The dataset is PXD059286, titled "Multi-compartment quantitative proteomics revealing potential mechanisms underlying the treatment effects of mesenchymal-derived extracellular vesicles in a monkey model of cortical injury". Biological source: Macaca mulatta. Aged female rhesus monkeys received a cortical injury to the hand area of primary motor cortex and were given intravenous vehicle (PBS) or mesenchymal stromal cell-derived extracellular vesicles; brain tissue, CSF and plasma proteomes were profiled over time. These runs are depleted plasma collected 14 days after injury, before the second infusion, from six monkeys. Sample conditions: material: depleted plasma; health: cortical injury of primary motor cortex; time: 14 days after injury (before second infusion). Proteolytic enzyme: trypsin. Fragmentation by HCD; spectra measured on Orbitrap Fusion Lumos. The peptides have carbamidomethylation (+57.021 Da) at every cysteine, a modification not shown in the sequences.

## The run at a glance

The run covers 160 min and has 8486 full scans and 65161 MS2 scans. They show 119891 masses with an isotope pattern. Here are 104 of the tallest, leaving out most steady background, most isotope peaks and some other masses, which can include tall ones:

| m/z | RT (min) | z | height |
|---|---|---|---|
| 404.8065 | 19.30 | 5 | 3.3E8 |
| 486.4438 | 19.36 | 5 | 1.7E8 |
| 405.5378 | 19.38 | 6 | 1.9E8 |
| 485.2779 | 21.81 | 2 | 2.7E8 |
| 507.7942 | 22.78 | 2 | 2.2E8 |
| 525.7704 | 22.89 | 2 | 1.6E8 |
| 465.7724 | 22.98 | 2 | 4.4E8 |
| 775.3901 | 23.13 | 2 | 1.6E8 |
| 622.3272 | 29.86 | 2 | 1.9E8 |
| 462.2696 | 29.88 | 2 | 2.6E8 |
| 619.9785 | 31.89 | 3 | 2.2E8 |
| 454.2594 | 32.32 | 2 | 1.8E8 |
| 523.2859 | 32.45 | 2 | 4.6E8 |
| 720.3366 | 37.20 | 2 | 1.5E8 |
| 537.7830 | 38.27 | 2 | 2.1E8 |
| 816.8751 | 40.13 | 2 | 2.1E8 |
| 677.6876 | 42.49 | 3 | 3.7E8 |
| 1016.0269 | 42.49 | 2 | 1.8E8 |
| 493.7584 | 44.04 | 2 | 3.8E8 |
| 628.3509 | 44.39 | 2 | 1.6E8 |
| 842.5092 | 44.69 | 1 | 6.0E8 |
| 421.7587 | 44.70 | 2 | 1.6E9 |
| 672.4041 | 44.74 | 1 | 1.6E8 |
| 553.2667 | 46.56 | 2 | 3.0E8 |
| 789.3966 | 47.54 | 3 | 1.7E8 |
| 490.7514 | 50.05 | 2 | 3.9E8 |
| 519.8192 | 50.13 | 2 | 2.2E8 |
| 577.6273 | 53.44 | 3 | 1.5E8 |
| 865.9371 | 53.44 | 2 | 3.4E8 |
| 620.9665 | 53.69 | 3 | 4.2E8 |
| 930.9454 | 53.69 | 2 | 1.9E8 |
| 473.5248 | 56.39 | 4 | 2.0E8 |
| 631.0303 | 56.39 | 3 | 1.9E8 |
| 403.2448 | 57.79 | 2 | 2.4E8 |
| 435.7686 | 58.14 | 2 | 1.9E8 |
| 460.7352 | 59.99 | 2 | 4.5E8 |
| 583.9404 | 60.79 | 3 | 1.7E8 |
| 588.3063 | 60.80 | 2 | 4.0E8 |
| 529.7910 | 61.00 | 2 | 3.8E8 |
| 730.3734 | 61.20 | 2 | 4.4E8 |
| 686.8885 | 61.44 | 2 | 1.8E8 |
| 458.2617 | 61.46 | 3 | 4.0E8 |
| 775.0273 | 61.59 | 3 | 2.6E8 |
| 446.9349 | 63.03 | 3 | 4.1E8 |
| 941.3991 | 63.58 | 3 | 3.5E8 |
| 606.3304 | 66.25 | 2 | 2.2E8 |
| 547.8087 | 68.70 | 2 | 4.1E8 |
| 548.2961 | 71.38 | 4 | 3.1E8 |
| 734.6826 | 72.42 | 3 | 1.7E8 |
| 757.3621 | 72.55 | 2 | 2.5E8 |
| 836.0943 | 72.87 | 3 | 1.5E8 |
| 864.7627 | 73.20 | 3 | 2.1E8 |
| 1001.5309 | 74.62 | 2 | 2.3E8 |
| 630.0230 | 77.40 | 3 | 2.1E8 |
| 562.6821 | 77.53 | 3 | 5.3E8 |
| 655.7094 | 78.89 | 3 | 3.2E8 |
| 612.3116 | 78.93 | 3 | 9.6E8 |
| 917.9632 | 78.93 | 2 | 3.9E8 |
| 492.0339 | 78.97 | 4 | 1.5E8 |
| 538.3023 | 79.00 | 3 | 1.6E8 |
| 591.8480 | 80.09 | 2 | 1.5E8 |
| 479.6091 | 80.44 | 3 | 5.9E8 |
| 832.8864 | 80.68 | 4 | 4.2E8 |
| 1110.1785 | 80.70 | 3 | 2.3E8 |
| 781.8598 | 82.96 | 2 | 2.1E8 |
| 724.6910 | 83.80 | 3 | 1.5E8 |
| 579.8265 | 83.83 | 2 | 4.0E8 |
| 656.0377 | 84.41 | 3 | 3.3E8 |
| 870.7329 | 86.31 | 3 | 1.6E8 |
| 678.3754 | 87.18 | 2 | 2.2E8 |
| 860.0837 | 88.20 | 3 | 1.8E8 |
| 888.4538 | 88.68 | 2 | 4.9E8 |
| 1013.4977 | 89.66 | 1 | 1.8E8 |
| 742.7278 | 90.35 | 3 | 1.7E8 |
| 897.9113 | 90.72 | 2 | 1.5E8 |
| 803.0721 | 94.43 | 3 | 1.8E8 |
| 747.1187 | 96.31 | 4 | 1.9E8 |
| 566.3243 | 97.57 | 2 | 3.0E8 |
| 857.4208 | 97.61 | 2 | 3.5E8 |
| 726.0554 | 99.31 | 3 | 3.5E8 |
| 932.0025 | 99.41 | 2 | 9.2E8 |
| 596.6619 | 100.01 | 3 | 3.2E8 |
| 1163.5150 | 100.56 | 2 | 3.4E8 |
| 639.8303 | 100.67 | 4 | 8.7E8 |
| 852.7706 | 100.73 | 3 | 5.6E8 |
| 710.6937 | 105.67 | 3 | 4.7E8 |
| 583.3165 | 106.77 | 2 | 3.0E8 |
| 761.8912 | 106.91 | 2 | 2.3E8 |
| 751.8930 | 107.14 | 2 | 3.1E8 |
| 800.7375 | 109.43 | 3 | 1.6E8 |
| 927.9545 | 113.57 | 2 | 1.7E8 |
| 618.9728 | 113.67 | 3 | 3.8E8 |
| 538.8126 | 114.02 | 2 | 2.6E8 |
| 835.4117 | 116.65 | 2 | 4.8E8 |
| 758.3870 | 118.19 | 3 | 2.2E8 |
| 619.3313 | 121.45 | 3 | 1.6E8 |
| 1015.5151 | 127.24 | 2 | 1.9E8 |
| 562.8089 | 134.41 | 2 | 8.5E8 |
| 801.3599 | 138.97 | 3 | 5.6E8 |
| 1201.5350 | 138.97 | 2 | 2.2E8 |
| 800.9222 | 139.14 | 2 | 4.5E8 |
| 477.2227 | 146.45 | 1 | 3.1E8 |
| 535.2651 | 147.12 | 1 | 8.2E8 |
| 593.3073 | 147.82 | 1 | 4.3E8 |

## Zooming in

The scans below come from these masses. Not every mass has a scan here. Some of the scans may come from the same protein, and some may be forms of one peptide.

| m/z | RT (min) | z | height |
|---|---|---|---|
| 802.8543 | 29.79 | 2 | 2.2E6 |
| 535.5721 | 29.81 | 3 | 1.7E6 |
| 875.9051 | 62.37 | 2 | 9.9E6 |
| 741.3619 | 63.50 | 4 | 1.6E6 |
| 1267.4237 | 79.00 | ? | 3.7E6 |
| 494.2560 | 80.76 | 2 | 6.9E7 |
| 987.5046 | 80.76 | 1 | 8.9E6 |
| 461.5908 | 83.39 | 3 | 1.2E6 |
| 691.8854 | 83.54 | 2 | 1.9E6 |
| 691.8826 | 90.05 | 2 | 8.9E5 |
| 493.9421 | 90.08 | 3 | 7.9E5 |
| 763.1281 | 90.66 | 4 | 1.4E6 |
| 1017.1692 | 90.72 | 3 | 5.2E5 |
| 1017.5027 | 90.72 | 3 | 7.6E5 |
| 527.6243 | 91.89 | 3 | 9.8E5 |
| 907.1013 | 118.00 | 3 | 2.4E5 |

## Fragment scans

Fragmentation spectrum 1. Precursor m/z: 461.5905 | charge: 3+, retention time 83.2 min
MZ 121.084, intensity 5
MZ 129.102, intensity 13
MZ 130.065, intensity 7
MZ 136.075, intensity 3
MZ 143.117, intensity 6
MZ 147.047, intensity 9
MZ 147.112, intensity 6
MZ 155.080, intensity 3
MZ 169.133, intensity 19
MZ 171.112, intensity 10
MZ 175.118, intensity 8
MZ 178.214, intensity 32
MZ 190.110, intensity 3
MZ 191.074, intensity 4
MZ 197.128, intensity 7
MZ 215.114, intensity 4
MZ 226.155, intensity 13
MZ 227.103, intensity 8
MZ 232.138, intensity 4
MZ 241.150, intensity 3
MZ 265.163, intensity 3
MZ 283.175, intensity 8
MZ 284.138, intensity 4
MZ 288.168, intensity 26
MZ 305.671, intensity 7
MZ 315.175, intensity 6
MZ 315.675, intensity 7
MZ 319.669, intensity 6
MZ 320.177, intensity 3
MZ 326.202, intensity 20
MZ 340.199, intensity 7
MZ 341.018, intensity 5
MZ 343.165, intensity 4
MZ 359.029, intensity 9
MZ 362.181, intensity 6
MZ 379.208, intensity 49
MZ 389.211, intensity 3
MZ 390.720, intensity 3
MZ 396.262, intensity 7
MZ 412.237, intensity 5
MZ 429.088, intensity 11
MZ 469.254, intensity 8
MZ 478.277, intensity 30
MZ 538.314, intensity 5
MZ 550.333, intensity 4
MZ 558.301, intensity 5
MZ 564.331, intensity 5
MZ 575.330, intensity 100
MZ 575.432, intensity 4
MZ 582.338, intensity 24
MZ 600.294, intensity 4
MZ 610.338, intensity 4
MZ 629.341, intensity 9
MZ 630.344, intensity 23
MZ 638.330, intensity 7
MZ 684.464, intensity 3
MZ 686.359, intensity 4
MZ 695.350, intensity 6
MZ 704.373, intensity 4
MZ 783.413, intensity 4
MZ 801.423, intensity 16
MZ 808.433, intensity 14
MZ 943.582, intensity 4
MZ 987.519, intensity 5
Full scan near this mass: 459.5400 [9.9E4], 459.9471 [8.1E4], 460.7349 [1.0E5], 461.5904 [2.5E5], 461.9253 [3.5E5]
Best hit: LGPKWPEPVFGR
Confidence: very strong
From: Mannan-binding lectin serine protease 2 (MASP2, F6SW75)
Marked peaks: 575.330 = y5; 379.208 = y3; 478.277 = y4; 288.168 = y5++; 582.338 = b5; 169.133 = internal-PV-CO; 801.423 = y7; 808.433 = b7; 226.155 = internal-PK; 171.112 = b2; 283.175 = internal-GPK; 469.254 = internal-GPKW; 227.103 = internal-PE; 175.118 = y1; 638.330 = internal-PKWPE; 197.128 = internal-PV; 396.262 = b4; 340.199 = b6++; 143.117 = a2; 362.181 = y3-NH3; 564.331 = b5-H2O; 558.301 = y9++; 783.413 = y7-H2O; 686.359 = y6-H2O; 704.373 = y6; 232.138 = y2; 284.138 = internal-WP; 215.114 = y2-NH3; 155.080 = internal-GP; 190.110 = y3++

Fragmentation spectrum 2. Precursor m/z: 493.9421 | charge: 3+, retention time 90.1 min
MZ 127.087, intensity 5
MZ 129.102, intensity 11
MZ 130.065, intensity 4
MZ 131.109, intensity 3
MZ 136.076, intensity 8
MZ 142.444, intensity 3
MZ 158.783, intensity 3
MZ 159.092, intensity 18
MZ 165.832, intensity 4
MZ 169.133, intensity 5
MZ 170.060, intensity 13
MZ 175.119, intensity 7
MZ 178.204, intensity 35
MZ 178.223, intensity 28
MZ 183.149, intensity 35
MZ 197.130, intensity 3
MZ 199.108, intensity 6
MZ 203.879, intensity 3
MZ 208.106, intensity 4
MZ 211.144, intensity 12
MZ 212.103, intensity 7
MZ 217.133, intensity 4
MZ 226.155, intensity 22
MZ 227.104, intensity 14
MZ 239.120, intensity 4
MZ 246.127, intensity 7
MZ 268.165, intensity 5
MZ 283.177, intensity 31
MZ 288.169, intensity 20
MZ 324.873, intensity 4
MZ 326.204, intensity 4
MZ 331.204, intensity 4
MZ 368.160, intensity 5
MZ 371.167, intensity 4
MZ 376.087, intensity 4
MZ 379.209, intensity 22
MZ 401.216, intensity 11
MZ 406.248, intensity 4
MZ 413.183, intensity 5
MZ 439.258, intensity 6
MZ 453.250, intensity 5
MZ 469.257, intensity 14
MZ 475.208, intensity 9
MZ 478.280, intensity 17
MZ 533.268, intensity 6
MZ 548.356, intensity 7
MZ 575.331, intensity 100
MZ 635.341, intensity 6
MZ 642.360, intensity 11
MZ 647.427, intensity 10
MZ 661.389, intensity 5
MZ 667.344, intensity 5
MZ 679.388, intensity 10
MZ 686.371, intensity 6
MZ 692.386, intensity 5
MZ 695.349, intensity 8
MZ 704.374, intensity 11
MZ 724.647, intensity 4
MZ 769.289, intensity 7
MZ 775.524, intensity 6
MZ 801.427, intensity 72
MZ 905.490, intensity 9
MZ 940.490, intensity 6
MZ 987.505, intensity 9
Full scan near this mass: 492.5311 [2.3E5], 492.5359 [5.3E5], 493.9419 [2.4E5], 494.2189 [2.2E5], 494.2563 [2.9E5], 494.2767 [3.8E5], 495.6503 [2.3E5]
Against scan 1, this peptide measures about 97.05 Da heavier. Recurring here: that scan's y1, y3, y4, y5, y5++, y6 and y7. Moved by the same mass: that scan's b2 to 268.165 (b3 here), b5 to 679.388 (b6 here), b7 to 905.490 (b8 here).
Best hit: PLGPKWPEPVFGR
Confidence: very strong
From: Mannan-binding lectin serine protease 2 (MASP2, F6SW75)
Marked peaks: 575.331 = y5; 801.427 = y7; 183.149 = a2; 283.177 = internal-GPK; 226.155 = internal-PK; 379.209 = y3; 288.169 = y5++; 159.092 = immonium W; 478.280 = y4; 227.104 = internal-PE; 469.257 = internal-GPKW; 211.144 = b2; 401.216 = y7++; 704.374 = y6; 679.388 = b6; 987.505 = y8; 905.490 = b8; 175.119 = y1; 199.108 = internal-PE-CO; 635.341 = y11++; 661.389 = b6-H2O; 453.250 = b8++; 169.133 = internal-PV-CO; 268.165 = b3; 413.183 = internal-WPE; 197.130 = internal-PV

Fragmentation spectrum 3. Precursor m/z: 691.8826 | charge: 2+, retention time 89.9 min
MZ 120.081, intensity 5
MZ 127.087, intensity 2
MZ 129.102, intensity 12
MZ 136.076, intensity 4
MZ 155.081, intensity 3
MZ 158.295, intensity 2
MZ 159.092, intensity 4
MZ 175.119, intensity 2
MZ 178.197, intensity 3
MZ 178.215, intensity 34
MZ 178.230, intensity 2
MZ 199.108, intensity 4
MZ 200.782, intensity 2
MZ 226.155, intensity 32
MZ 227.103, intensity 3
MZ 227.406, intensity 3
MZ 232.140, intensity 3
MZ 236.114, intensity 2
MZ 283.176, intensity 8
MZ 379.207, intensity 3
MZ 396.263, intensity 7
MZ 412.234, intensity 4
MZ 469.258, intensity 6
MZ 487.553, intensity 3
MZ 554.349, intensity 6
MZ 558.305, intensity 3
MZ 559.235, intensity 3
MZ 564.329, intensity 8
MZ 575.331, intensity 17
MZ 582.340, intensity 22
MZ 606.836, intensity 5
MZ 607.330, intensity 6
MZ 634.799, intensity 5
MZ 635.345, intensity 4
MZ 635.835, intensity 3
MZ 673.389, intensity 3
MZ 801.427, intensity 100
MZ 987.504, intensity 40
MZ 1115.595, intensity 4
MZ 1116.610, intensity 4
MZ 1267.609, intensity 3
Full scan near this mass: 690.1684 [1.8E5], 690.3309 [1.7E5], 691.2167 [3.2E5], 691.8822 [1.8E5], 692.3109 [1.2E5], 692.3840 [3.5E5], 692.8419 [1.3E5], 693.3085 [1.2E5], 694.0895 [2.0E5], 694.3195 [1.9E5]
Same neutral mass as scan 1, in a different charge state, but 7 min later. Shared peaks include that scan's b4, b5, y1, y2, y3, y5, y7 and y9++.
Best hit: LGPKWPEPVFGR
Confidence: very strong
From: Mannan-binding lectin serine protease 2 (MASP2, F6SW75)
Marked peaks: 801.427 = y7; 987.504 = y8; 226.155 = internal-PK; 582.340 = b5; 575.331 = y5; 564.329 = b5-H2O; 283.176 = internal-GPK; 396.263 = b4; 554.349 = a5; 469.258 = internal-GPKW; 120.081 = immonium F; 606.836 = y10++; 199.108 = internal-PE-CO; 412.234 = internal-PKW; 635.345 = y11++; 159.092 = immonium W; 1115.595 = y9; 379.207 = y3; 155.081 = internal-GP; 232.140 = y2; 558.305 = y9++; 227.103 = internal-PE; 175.119 = y1; 127.087 = internal-GP-CO

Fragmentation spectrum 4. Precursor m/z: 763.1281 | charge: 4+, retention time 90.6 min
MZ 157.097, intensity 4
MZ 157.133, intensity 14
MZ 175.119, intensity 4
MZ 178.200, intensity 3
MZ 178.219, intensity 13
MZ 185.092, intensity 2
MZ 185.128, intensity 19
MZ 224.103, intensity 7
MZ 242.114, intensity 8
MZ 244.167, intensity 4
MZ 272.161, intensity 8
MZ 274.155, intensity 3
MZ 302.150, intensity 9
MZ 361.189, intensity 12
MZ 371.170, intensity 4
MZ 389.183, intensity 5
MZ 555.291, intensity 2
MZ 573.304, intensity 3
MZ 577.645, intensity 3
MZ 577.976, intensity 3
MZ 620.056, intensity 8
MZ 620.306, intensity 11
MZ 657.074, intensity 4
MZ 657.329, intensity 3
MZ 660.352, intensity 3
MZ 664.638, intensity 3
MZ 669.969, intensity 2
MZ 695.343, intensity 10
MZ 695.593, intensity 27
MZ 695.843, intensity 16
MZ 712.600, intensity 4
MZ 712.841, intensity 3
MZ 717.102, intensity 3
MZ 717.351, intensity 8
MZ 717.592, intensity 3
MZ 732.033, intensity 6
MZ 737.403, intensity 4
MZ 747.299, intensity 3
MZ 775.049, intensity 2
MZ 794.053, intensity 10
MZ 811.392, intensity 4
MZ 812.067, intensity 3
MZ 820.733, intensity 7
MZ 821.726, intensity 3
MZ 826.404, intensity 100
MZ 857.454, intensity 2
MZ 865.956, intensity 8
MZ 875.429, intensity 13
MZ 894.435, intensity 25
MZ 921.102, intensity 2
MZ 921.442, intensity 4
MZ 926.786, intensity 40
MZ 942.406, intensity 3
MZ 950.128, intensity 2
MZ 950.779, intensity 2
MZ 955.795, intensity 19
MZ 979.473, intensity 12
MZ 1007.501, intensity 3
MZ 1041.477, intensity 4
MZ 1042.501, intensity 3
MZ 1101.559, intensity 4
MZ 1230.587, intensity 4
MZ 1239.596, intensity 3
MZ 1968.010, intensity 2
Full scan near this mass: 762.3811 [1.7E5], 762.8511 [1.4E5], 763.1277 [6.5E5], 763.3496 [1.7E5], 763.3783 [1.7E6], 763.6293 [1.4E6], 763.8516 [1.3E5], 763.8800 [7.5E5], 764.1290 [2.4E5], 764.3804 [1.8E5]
Best hit: LASPGFPGEYANDQERRWTLTAPPGYR
Confidence: strong
From: Mannan-binding lectin serine protease 2 (MASP2, F6SW75)
Marked peaks: 826.404 = y21+++; 926.786 = y24+++; 695.593 = y24++++ isotope; 894.435 = y23+++; 185.128 = b2; 955.795 = y25+++; 695.843 = y24++++ 2nd isotope; 157.133 = a2; 875.429 = y22+++; 979.473 = y26+++; 695.343 = y24++++; 794.053 = y20+++; 302.150 = internal-PGF; 717.351 = y25++++ isotope; 272.161 = b3; 242.114 = internal-SPG; 865.956 = y14++; 224.103 = internal-SPG-H2O; 732.033 = y18+++; 389.183 = internal-SPGF; 175.119 = y1; 157.097 = internal-SP-CO; 737.403 = y12++; 1230.587 = y21-NH3++; 244.167 = a3; 577.976 = y14+++ isotope; 717.102 = y25++++; 577.645 = y14+++; 1007.501 = y17-NH3++; 660.352 = y6; 573.304 = b6; 555.291 = b6-H2O; 185.092 = internal-SP; 775.049 = y19+++; 857.454 = y8-NH3

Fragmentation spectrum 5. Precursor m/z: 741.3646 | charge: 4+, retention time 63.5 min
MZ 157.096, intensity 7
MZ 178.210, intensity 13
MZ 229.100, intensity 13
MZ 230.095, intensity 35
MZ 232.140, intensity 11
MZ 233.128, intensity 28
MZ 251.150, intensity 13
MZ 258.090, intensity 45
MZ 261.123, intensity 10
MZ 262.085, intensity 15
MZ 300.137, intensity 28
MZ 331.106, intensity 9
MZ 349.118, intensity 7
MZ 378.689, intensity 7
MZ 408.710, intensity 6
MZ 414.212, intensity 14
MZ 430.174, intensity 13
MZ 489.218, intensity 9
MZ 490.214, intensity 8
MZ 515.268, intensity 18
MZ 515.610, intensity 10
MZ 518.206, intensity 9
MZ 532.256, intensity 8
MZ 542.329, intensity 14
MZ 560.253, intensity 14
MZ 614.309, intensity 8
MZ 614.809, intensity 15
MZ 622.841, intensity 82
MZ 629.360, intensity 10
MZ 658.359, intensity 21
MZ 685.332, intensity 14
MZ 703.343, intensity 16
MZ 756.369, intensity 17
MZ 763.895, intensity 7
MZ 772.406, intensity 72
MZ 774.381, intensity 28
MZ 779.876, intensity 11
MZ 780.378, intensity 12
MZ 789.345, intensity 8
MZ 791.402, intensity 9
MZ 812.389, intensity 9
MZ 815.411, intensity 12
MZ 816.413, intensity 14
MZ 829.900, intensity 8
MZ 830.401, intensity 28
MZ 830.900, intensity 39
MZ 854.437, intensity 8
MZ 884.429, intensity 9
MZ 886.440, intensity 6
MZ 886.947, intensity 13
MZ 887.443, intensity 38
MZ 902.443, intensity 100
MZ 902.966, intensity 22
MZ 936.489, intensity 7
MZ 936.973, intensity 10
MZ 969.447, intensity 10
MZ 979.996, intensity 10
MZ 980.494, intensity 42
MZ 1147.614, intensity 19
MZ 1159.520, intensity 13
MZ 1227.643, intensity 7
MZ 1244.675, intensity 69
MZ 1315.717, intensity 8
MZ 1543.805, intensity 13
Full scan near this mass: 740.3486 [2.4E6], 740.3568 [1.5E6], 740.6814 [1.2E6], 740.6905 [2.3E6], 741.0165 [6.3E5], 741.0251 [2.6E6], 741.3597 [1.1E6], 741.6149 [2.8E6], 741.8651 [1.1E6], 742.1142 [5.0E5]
Best hit: IHYTSTAQPCPYPMAPPNGHLSPVQAK
Confidence: very strong
From: Mannan-binding lectin serine protease 2 (MASP2, F6SW75)
Marked peaks: 902.443 = b8; 622.841 = y12++; 772.406 = y15++; 1244.675 = y12; 258.090 = internal-PC; 230.095 = internal-PC-CO; 774.381 = b7; 300.137 = internal-PMA; 233.128 = internal-PY-CO; 658.359 = y13++; 1147.614 = y11; 515.268 = b4; 756.369 = b7-H2O; 703.343 = b6; 542.329 = y5; 414.212 = b3; 560.253 = internal-PYPMA; 685.332 = b6-H2O; 1159.520 = b10; 251.150 = b2; 229.100 = internal-PM; 1543.805 = y15; 261.123 = internal-PY; 629.360 = y6; 518.206 = internal-PCPY; 489.218 = internal-PYPM; 884.429 = b8-H2O; 1315.717 = y13; 378.689 = b7-H2O++; 763.895 = y15-NH3++; 1227.643 = y12-NH3

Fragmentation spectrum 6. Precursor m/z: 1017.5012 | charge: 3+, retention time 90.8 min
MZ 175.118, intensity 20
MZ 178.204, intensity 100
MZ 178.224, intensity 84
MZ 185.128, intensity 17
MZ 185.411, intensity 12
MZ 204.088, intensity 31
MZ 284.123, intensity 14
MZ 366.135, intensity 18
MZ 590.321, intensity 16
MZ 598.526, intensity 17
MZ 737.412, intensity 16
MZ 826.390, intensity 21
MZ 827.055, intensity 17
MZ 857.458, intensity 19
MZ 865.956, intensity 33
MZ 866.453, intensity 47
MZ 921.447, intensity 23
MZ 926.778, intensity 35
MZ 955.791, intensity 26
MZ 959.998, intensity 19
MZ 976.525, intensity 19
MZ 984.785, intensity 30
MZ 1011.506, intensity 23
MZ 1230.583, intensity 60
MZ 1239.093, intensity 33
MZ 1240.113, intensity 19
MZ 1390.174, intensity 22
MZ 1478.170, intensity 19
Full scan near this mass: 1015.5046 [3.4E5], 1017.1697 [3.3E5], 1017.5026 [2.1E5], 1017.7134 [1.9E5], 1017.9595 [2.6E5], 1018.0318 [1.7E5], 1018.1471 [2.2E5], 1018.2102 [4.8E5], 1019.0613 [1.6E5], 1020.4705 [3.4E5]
Best hit: LASPGFPGEYANDQERRWTLTAPPGYR selected as M+1
Confidence: weak
From: Mannan-binding lectin serine protease 2 (MASP2, F6SW75), if the peptide is right
Marked peaks: 1230.583 = y21-NH3++; 866.453 = y14++ isotope; 926.778 = y24+++; 865.956 = y14++; 1239.093 = y21++; 955.791 = y25+++; 1011.506 = precursor-NH3+++; 175.118 = y1; 857.458 = y8-NH3; 185.128 = b2; 737.412 = y12++; 284.123 = internal-PGE

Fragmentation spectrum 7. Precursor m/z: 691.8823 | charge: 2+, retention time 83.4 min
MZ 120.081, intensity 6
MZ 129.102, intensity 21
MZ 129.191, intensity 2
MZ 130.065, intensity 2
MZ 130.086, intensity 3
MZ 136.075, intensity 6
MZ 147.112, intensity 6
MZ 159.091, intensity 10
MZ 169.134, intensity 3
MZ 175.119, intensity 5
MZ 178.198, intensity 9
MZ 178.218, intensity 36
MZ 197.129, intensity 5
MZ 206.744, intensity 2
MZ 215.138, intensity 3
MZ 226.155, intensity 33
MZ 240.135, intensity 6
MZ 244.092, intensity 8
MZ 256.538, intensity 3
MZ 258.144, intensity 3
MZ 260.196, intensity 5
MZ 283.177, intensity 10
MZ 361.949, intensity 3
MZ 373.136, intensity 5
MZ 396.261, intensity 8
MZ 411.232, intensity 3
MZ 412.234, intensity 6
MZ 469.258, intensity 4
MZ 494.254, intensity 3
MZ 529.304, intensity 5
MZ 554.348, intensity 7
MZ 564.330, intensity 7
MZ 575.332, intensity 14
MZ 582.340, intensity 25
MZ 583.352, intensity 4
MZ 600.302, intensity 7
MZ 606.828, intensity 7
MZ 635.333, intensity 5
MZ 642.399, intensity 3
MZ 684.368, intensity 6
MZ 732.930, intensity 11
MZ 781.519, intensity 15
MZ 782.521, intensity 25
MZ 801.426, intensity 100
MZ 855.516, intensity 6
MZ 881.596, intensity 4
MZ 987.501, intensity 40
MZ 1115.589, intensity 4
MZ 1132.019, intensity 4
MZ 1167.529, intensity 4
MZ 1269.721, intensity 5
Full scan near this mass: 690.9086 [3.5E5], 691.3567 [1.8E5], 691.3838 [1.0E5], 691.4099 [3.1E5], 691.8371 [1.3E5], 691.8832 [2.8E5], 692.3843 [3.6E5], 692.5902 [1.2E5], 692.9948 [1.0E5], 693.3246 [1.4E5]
The same neutral mass as scan 1, at another charge and at about the same time. The peaks in common include that scan's b4, b5, y1, y5 and y7.
Best hit: LGPKWPEPVFGR
Confidence: very strong
From: Mannan-binding lectin serine protease 2 (MASP2, F6SW75)
Marked peaks: 801.426 = y7; 987.501 = y8; 226.155 = internal-PK; 582.340 = b5; 575.332 = y5; 283.177 = internal-GPK; 159.091 = immonium W; 396.261 = b4; 606.828 = y10++; 564.330 = b5-H2O; 120.081 = immonium F; 412.234 = internal-PKW; 635.333 = y11++; 197.129 = internal-PV; 175.119 = y1; 469.258 = internal-GPKW; 1115.589 = y9; 494.254 = y8++; 169.134 = internal-PV-CO

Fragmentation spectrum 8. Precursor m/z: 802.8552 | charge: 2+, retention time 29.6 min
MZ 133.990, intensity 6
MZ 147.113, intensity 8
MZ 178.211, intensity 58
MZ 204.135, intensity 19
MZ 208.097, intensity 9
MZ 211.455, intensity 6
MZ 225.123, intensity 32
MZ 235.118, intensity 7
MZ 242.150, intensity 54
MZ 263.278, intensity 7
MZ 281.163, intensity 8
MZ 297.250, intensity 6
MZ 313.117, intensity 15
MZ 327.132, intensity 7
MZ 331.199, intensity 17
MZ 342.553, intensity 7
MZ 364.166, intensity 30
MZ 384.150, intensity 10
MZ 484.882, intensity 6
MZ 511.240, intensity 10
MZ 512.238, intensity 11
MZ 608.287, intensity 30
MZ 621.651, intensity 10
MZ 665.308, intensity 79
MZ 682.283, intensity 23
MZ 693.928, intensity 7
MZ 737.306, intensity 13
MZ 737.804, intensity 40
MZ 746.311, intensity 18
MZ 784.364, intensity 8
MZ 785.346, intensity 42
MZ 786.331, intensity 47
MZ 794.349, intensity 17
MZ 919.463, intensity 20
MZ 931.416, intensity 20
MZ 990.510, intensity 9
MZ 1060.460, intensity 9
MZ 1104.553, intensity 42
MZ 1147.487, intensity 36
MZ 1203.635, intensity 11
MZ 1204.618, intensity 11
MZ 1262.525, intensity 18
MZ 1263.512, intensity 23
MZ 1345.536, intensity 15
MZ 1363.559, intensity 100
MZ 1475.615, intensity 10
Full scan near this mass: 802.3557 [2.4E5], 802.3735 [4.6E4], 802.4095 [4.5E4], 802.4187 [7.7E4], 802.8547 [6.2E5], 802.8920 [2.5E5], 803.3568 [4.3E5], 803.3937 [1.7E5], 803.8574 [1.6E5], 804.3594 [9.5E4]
Best hit: IQTDSEEHGPFCGK
Confidence: very strong
From: Mannan-binding lectin serine protease 2 (MASP2, F6SW75)
Marked peaks: 1363.559 = y12; 665.308 = y6; 242.150 = b2; 737.804 = y13-NH3++; 1147.487 = y10; 225.123 = b2-NH3; 608.287 = y5; 364.166 = y3; 682.283 = y12++; 931.416 = y8; 204.135 = y2; 746.311 = y13++; 1262.525 = y11; 794.349 = precursor-NH3++; 1345.536 = y12-H2O; 737.306 = y13-H2O++; 511.240 = y4; 1060.460 = y9; 147.113 = y1

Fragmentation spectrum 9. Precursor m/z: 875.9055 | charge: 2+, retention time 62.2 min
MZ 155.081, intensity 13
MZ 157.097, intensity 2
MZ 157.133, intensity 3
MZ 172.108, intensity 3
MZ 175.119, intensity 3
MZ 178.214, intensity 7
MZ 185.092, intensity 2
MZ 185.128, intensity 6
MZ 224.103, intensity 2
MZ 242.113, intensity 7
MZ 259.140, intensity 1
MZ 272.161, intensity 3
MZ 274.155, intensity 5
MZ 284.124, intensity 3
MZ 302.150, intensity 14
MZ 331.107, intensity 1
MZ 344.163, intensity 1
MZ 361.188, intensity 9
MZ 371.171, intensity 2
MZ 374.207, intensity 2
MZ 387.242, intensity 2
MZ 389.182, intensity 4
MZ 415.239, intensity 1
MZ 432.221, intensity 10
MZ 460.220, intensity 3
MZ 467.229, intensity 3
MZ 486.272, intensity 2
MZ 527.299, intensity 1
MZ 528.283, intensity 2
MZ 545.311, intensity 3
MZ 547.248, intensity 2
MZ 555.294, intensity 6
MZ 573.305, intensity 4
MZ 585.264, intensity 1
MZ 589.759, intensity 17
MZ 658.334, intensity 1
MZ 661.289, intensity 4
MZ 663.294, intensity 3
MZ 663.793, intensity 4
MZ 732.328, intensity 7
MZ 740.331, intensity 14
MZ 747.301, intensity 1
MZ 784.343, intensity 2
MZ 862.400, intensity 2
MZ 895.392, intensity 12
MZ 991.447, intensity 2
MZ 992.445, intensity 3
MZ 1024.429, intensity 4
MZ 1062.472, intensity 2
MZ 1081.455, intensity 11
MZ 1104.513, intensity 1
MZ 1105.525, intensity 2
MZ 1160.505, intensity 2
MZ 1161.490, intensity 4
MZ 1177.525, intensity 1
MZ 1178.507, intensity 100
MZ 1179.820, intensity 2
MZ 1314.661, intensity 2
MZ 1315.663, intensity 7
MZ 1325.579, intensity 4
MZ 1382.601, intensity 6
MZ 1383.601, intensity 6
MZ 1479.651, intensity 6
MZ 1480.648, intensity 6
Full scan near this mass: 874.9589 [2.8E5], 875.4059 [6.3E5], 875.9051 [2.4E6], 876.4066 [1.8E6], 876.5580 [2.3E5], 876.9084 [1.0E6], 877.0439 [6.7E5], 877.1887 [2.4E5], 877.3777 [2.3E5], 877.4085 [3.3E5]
Compared with scan 4, the neutral mass is about 1298.69 Da lighter. The peaks in common include scan 4's b2, b3, b6 and y1.
Best hit: LASPGFPGEYANDQER
Confidence: very strong
From: Mannan-binding lectin serine protease 2 (MASP2, F6SW75)
Marked peaks: 1178.507 = y10; 589.759 = y10++; 740.331 = y13++; 302.150 = internal-PGF; 155.081 = internal-PG; 895.392 = y7; 1081.455 = y9; 432.221 = y3; 732.328 = y6; 242.113 = internal-SPG; 1480.648 = y13 isotope; 555.294 = b6-H2O; 1383.601 = y12 isotope; 1382.601 = y12; 1479.651 = y13; 185.128 = b2; 389.182 = internal-SPGF; 661.289 = y5; 1024.429 = y8; 573.305 = b6; 1325.579 = y11; 1161.490 = y10-NH3; 663.793 = y11++ isotope; 663.294 = y11++; 175.119 = y1; 284.124 = internal-PGE; 545.311 = a6; 272.161 = b3; 157.133 = a2; 224.103 = internal-SPG-H2O; 1160.505 = y10-H2O; 185.092 = internal-SP; 157.097 = internal-SP-CO; 547.248 = y4; 585.264 = internal-PGFPGE

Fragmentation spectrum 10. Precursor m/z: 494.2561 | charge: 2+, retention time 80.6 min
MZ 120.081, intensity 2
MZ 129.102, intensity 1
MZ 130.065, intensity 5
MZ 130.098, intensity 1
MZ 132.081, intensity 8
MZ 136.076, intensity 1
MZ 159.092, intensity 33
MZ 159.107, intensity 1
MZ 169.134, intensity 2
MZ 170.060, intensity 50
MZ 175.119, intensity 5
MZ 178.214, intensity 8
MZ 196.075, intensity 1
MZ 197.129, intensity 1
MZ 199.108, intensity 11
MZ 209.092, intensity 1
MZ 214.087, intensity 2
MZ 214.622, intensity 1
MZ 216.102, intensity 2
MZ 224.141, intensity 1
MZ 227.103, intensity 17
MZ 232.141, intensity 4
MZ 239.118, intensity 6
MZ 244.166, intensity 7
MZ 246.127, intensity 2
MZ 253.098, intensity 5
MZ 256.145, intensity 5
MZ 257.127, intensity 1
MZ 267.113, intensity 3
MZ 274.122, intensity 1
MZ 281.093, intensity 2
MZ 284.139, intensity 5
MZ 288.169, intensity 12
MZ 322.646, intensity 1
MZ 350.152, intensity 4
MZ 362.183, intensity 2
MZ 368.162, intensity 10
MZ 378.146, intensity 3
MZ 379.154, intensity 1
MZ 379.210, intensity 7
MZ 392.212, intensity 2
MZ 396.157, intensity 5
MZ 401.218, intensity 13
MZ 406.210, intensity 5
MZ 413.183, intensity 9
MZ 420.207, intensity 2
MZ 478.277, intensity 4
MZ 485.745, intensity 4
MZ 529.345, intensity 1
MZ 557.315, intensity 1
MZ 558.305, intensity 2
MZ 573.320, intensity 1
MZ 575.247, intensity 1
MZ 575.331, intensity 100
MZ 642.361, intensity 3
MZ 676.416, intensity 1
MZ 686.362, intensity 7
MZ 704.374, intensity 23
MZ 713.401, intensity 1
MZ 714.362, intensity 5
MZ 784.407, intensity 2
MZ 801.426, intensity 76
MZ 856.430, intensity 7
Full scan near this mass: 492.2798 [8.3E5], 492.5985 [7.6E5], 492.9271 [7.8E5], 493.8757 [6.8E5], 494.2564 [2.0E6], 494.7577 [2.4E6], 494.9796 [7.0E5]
Relative to scan 1, this peptide measures about 395.25 Da lighter. Shared peaks include scan 1's y1, y2, y3, y4, y5, y5++, y6 and y7. Moved by the same mass: that scan's b7 to 413.183 (b3 here).
Best hit: WPEPVFGR
Confidence: very strong
From: Mannan-binding lectin serine protease 2 (MASP2, F6SW75)
Marked peaks: 575.331 = y5; 801.426 = y7; 159.092 = immonium W; 704.374 = y6; 227.103 = internal-PE; 401.218 = y7++; 288.169 = y5++; 199.108 = internal-PE-CO; 413.183 = b3; 379.210 = y3; 686.362 = y6-H2O; 284.139 = b2; 256.145 = a2; 175.119 = y1; 485.745 = precursor-NH3++; 232.141 = y2; 478.277 = y4; 392.212 = y7-H2O++; 784.407 = y7-NH3; 558.305 = y5-NH3; 169.134 = internal-PV-CO; 120.081 = immonium F; 362.183 = y3-NH3; 197.129 = internal-PV; 209.092 = internal-PE-H2O

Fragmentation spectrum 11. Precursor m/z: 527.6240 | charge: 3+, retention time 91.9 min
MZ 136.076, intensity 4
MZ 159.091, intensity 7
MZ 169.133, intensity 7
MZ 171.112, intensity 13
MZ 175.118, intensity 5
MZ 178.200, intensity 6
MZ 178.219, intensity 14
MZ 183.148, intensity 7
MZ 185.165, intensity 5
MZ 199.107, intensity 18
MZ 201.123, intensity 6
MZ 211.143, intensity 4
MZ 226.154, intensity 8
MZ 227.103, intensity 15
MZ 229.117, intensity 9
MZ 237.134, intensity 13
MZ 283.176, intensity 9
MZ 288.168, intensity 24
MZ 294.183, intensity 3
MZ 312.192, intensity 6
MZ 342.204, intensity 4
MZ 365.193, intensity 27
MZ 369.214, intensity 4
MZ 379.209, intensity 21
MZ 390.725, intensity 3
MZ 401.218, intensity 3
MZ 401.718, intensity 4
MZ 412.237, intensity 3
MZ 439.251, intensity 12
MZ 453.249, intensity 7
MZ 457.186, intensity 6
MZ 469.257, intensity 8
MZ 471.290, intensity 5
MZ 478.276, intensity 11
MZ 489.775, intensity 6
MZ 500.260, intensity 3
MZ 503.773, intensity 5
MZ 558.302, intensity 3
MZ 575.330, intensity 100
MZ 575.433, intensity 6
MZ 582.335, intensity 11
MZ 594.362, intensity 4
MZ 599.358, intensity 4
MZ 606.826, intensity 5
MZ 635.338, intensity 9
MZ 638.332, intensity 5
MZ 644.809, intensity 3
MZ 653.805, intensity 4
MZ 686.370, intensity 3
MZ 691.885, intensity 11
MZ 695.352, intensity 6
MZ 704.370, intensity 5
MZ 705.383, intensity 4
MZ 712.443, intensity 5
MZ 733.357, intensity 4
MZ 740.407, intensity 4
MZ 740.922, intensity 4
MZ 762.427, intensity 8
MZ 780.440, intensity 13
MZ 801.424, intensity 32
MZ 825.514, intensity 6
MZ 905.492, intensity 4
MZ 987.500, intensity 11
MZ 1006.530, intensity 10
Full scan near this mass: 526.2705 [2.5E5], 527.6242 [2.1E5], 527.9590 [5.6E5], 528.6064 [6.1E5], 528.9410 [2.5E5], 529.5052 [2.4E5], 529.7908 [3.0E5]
Relative to scan 2, this peptide measures about 101.05 Da heavier. Shared peaks include that scan's y4, y5, y5++, y6, y7, y7++, y8 and y11++. Moved by the same mass, divided by the ion's charge: scan 2's b2 to 312.192 (b3 here), b3 to 369.214 (b4 here), b6 to 780.440 (b7 here), b8 to 1006.530 (b9 here), b8++ to 503.773 (b9++ here).
Best hit: TPLGPKWPEPVFGR
Confidence: very strong
From: Mannan-binding lectin serine protease 2 (MASP2, F6SW75)
Marked peaks: 575.330 = y5; 801.424 = y7; 288.168 = y5++; 379.209 = y3; 199.107 = b2; 227.103 = internal-PE; 171.112 = a2; 780.440 = b7; 439.251 = b8++; 691.885 = y12++; 987.500 = y8; 478.276 = y4; 1006.530 = b9; 283.176 = internal-GPK; 635.338 = y11++; 469.257 = internal-GPKW; 762.427 = b7-H2O; 226.154 = internal-PK; 159.091 = immonium W; 183.148 = internal-PL-CO; 695.352 = b13-NH3++; 312.192 = b3; 606.826 = y10++; 704.370 = y6; 503.773 = b9++; 638.332 = internal-PKWPE; 175.118 = y1; 594.362 = b6; 369.214 = b4; 211.143 = internal-PL; 740.407 = y13++; 390.725 = b7++; 558.302 = y9++; 401.218 = y7++; 294.183 = b3-H2O; 686.370 = y6-H2O

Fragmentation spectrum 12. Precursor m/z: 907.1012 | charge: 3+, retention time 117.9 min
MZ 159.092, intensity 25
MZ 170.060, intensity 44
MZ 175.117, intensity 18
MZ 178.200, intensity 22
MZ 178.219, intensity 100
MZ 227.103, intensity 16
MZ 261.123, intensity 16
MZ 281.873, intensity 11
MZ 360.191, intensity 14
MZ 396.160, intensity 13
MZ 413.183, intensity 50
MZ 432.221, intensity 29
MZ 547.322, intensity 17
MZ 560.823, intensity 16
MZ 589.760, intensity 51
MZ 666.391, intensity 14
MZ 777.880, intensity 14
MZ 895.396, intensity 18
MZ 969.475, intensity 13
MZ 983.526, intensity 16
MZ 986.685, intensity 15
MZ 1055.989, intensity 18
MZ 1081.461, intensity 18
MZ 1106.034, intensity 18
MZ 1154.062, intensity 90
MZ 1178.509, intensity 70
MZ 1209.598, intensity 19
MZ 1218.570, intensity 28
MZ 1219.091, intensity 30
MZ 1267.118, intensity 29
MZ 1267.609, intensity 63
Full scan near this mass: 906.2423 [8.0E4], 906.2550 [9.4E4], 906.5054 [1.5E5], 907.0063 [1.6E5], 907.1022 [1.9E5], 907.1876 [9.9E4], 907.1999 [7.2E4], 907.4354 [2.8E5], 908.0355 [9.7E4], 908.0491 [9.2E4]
Compared with scan 9, this peptide measures about 968.49 Da heavier. Recurring here: that scan's y1, y3, y7, y9, y10 and y10++.
Best hit: WPEPVFGRLASPGFPGEYANDQER
Confidence: strong
From: Mannan-binding lectin serine protease 2 (MASP2, F6SW75)
Marked peaks: 1154.062 = y21++; 1178.509 = y10; 1267.609 = y23++ isotope; 589.760 = y10++; 413.183 = b3; 432.221 = y3; 1267.118 = y23++; 1218.570 = y22++; 159.092 = immonium W; 1209.598 = y22-H2O++; 1055.989 = y19++; 1081.461 = y9; 895.396 = y7; 175.117 = y1; 227.103 = internal-PE; 969.475 = b8

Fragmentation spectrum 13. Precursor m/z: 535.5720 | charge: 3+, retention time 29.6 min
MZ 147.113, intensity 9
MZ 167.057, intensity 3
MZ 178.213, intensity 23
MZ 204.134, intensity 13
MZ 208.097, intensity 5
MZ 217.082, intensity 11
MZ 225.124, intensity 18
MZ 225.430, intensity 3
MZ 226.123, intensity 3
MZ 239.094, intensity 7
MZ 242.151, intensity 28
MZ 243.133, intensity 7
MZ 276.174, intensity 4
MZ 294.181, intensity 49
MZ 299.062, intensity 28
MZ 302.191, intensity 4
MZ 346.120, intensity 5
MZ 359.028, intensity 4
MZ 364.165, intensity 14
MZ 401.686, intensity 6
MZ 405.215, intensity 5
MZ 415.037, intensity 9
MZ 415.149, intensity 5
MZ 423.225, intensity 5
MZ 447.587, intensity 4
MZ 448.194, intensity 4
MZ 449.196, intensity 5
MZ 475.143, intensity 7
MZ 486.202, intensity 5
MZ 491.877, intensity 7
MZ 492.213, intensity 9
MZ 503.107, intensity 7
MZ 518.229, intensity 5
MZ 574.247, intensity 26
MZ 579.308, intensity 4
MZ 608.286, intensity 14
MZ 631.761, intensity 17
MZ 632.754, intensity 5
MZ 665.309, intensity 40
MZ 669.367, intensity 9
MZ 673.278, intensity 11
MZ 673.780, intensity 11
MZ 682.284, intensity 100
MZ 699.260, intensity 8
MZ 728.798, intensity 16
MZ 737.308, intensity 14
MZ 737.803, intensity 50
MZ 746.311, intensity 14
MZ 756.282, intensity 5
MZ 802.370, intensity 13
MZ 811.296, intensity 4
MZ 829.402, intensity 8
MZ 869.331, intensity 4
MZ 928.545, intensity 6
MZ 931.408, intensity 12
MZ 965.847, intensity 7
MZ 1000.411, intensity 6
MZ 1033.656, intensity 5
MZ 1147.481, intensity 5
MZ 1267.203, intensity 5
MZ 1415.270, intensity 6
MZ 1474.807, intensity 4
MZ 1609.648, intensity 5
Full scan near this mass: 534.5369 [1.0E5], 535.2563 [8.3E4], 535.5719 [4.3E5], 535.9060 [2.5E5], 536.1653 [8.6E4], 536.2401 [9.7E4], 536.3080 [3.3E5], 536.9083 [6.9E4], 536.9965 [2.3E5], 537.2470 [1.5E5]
Same neutral mass as scan 8, in a different charge state and at about the same time. Shared peaks include scan 8's y2, y3, y5, y6, y8, y10, y12++ and y13++.
Best hit: IQTDSEEHGPFCGK
Confidence: very strong
From: Mannan-binding lectin serine protease 2 (MASP2, F6SW75)
Marked peaks: 682.284 = y12++; 737.803 = y13-NH3++; 665.309 = y6; 242.151 = b2; 574.247 = y10++; 225.124 = b2-NH3; 631.761 = y11++; 746.311 = y13++; 608.286 = y5; 737.308 = y13-H2O++; 364.165 = y3; 204.134 = y2; 802.370 = y7; 931.408 = y8; 217.082 = internal-TD; 673.780 = y12-H2O++ isotope; 673.278 = y12-H2O++; 147.113 = y1; 401.686 = y7++; 1147.481 = y10

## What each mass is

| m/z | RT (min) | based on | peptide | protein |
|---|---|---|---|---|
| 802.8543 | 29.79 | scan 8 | IQTDSEEHGPFCGK | MASP2 |
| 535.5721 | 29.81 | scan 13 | IQTDSEEHGPFCGK | MASP2 |
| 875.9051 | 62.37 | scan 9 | LASPGFPGEYANDQER | MASP2 |
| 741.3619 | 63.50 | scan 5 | IHYTSTAQPCPYPMAPPNGHLSPVQAK | MASP2 |
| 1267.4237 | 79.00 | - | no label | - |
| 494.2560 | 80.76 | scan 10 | WPEPVFGR | MASP2 |
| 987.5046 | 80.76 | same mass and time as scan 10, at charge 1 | WPEPVFGR | MASP2 |
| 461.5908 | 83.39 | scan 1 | LGPKWPEPVFGR | MASP2 |
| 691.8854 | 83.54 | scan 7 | LGPKWPEPVFGR | MASP2 |
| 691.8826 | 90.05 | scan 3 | LGPKWPEPVFGR | MASP2 |
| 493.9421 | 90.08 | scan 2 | PLGPKWPEPVFGR | MASP2 |
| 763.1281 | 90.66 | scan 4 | LASPGFPGEYANDQERRWTLTAPPGYR | MASP2 |
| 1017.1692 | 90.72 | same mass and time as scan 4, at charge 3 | LASPGFPGEYANDQERRWTLTAPPGYR | MASP2 |
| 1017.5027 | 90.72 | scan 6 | LASPGFPGEYANDQERRWTLTAPPGYR selected as M+1 (uncertain) | MASP2, if the peptide is right |
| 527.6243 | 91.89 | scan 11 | TPLGPKWPEPVFGR | MASP2 |
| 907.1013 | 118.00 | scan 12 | WPEPVFGRLASPGFPGEYANDQER | MASP2 |

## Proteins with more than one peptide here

- Scans 1, 2, 3, 4, 5, 7, 8, 9, 10, 11, 12 and 13: 9 peptides of Mannan-binding lectin serine protease 2 (MASP2, F6SW75). These scans cover residues 16-56, 248-261 and 291-317 of its 686 residues. Scan 6 may belong here too.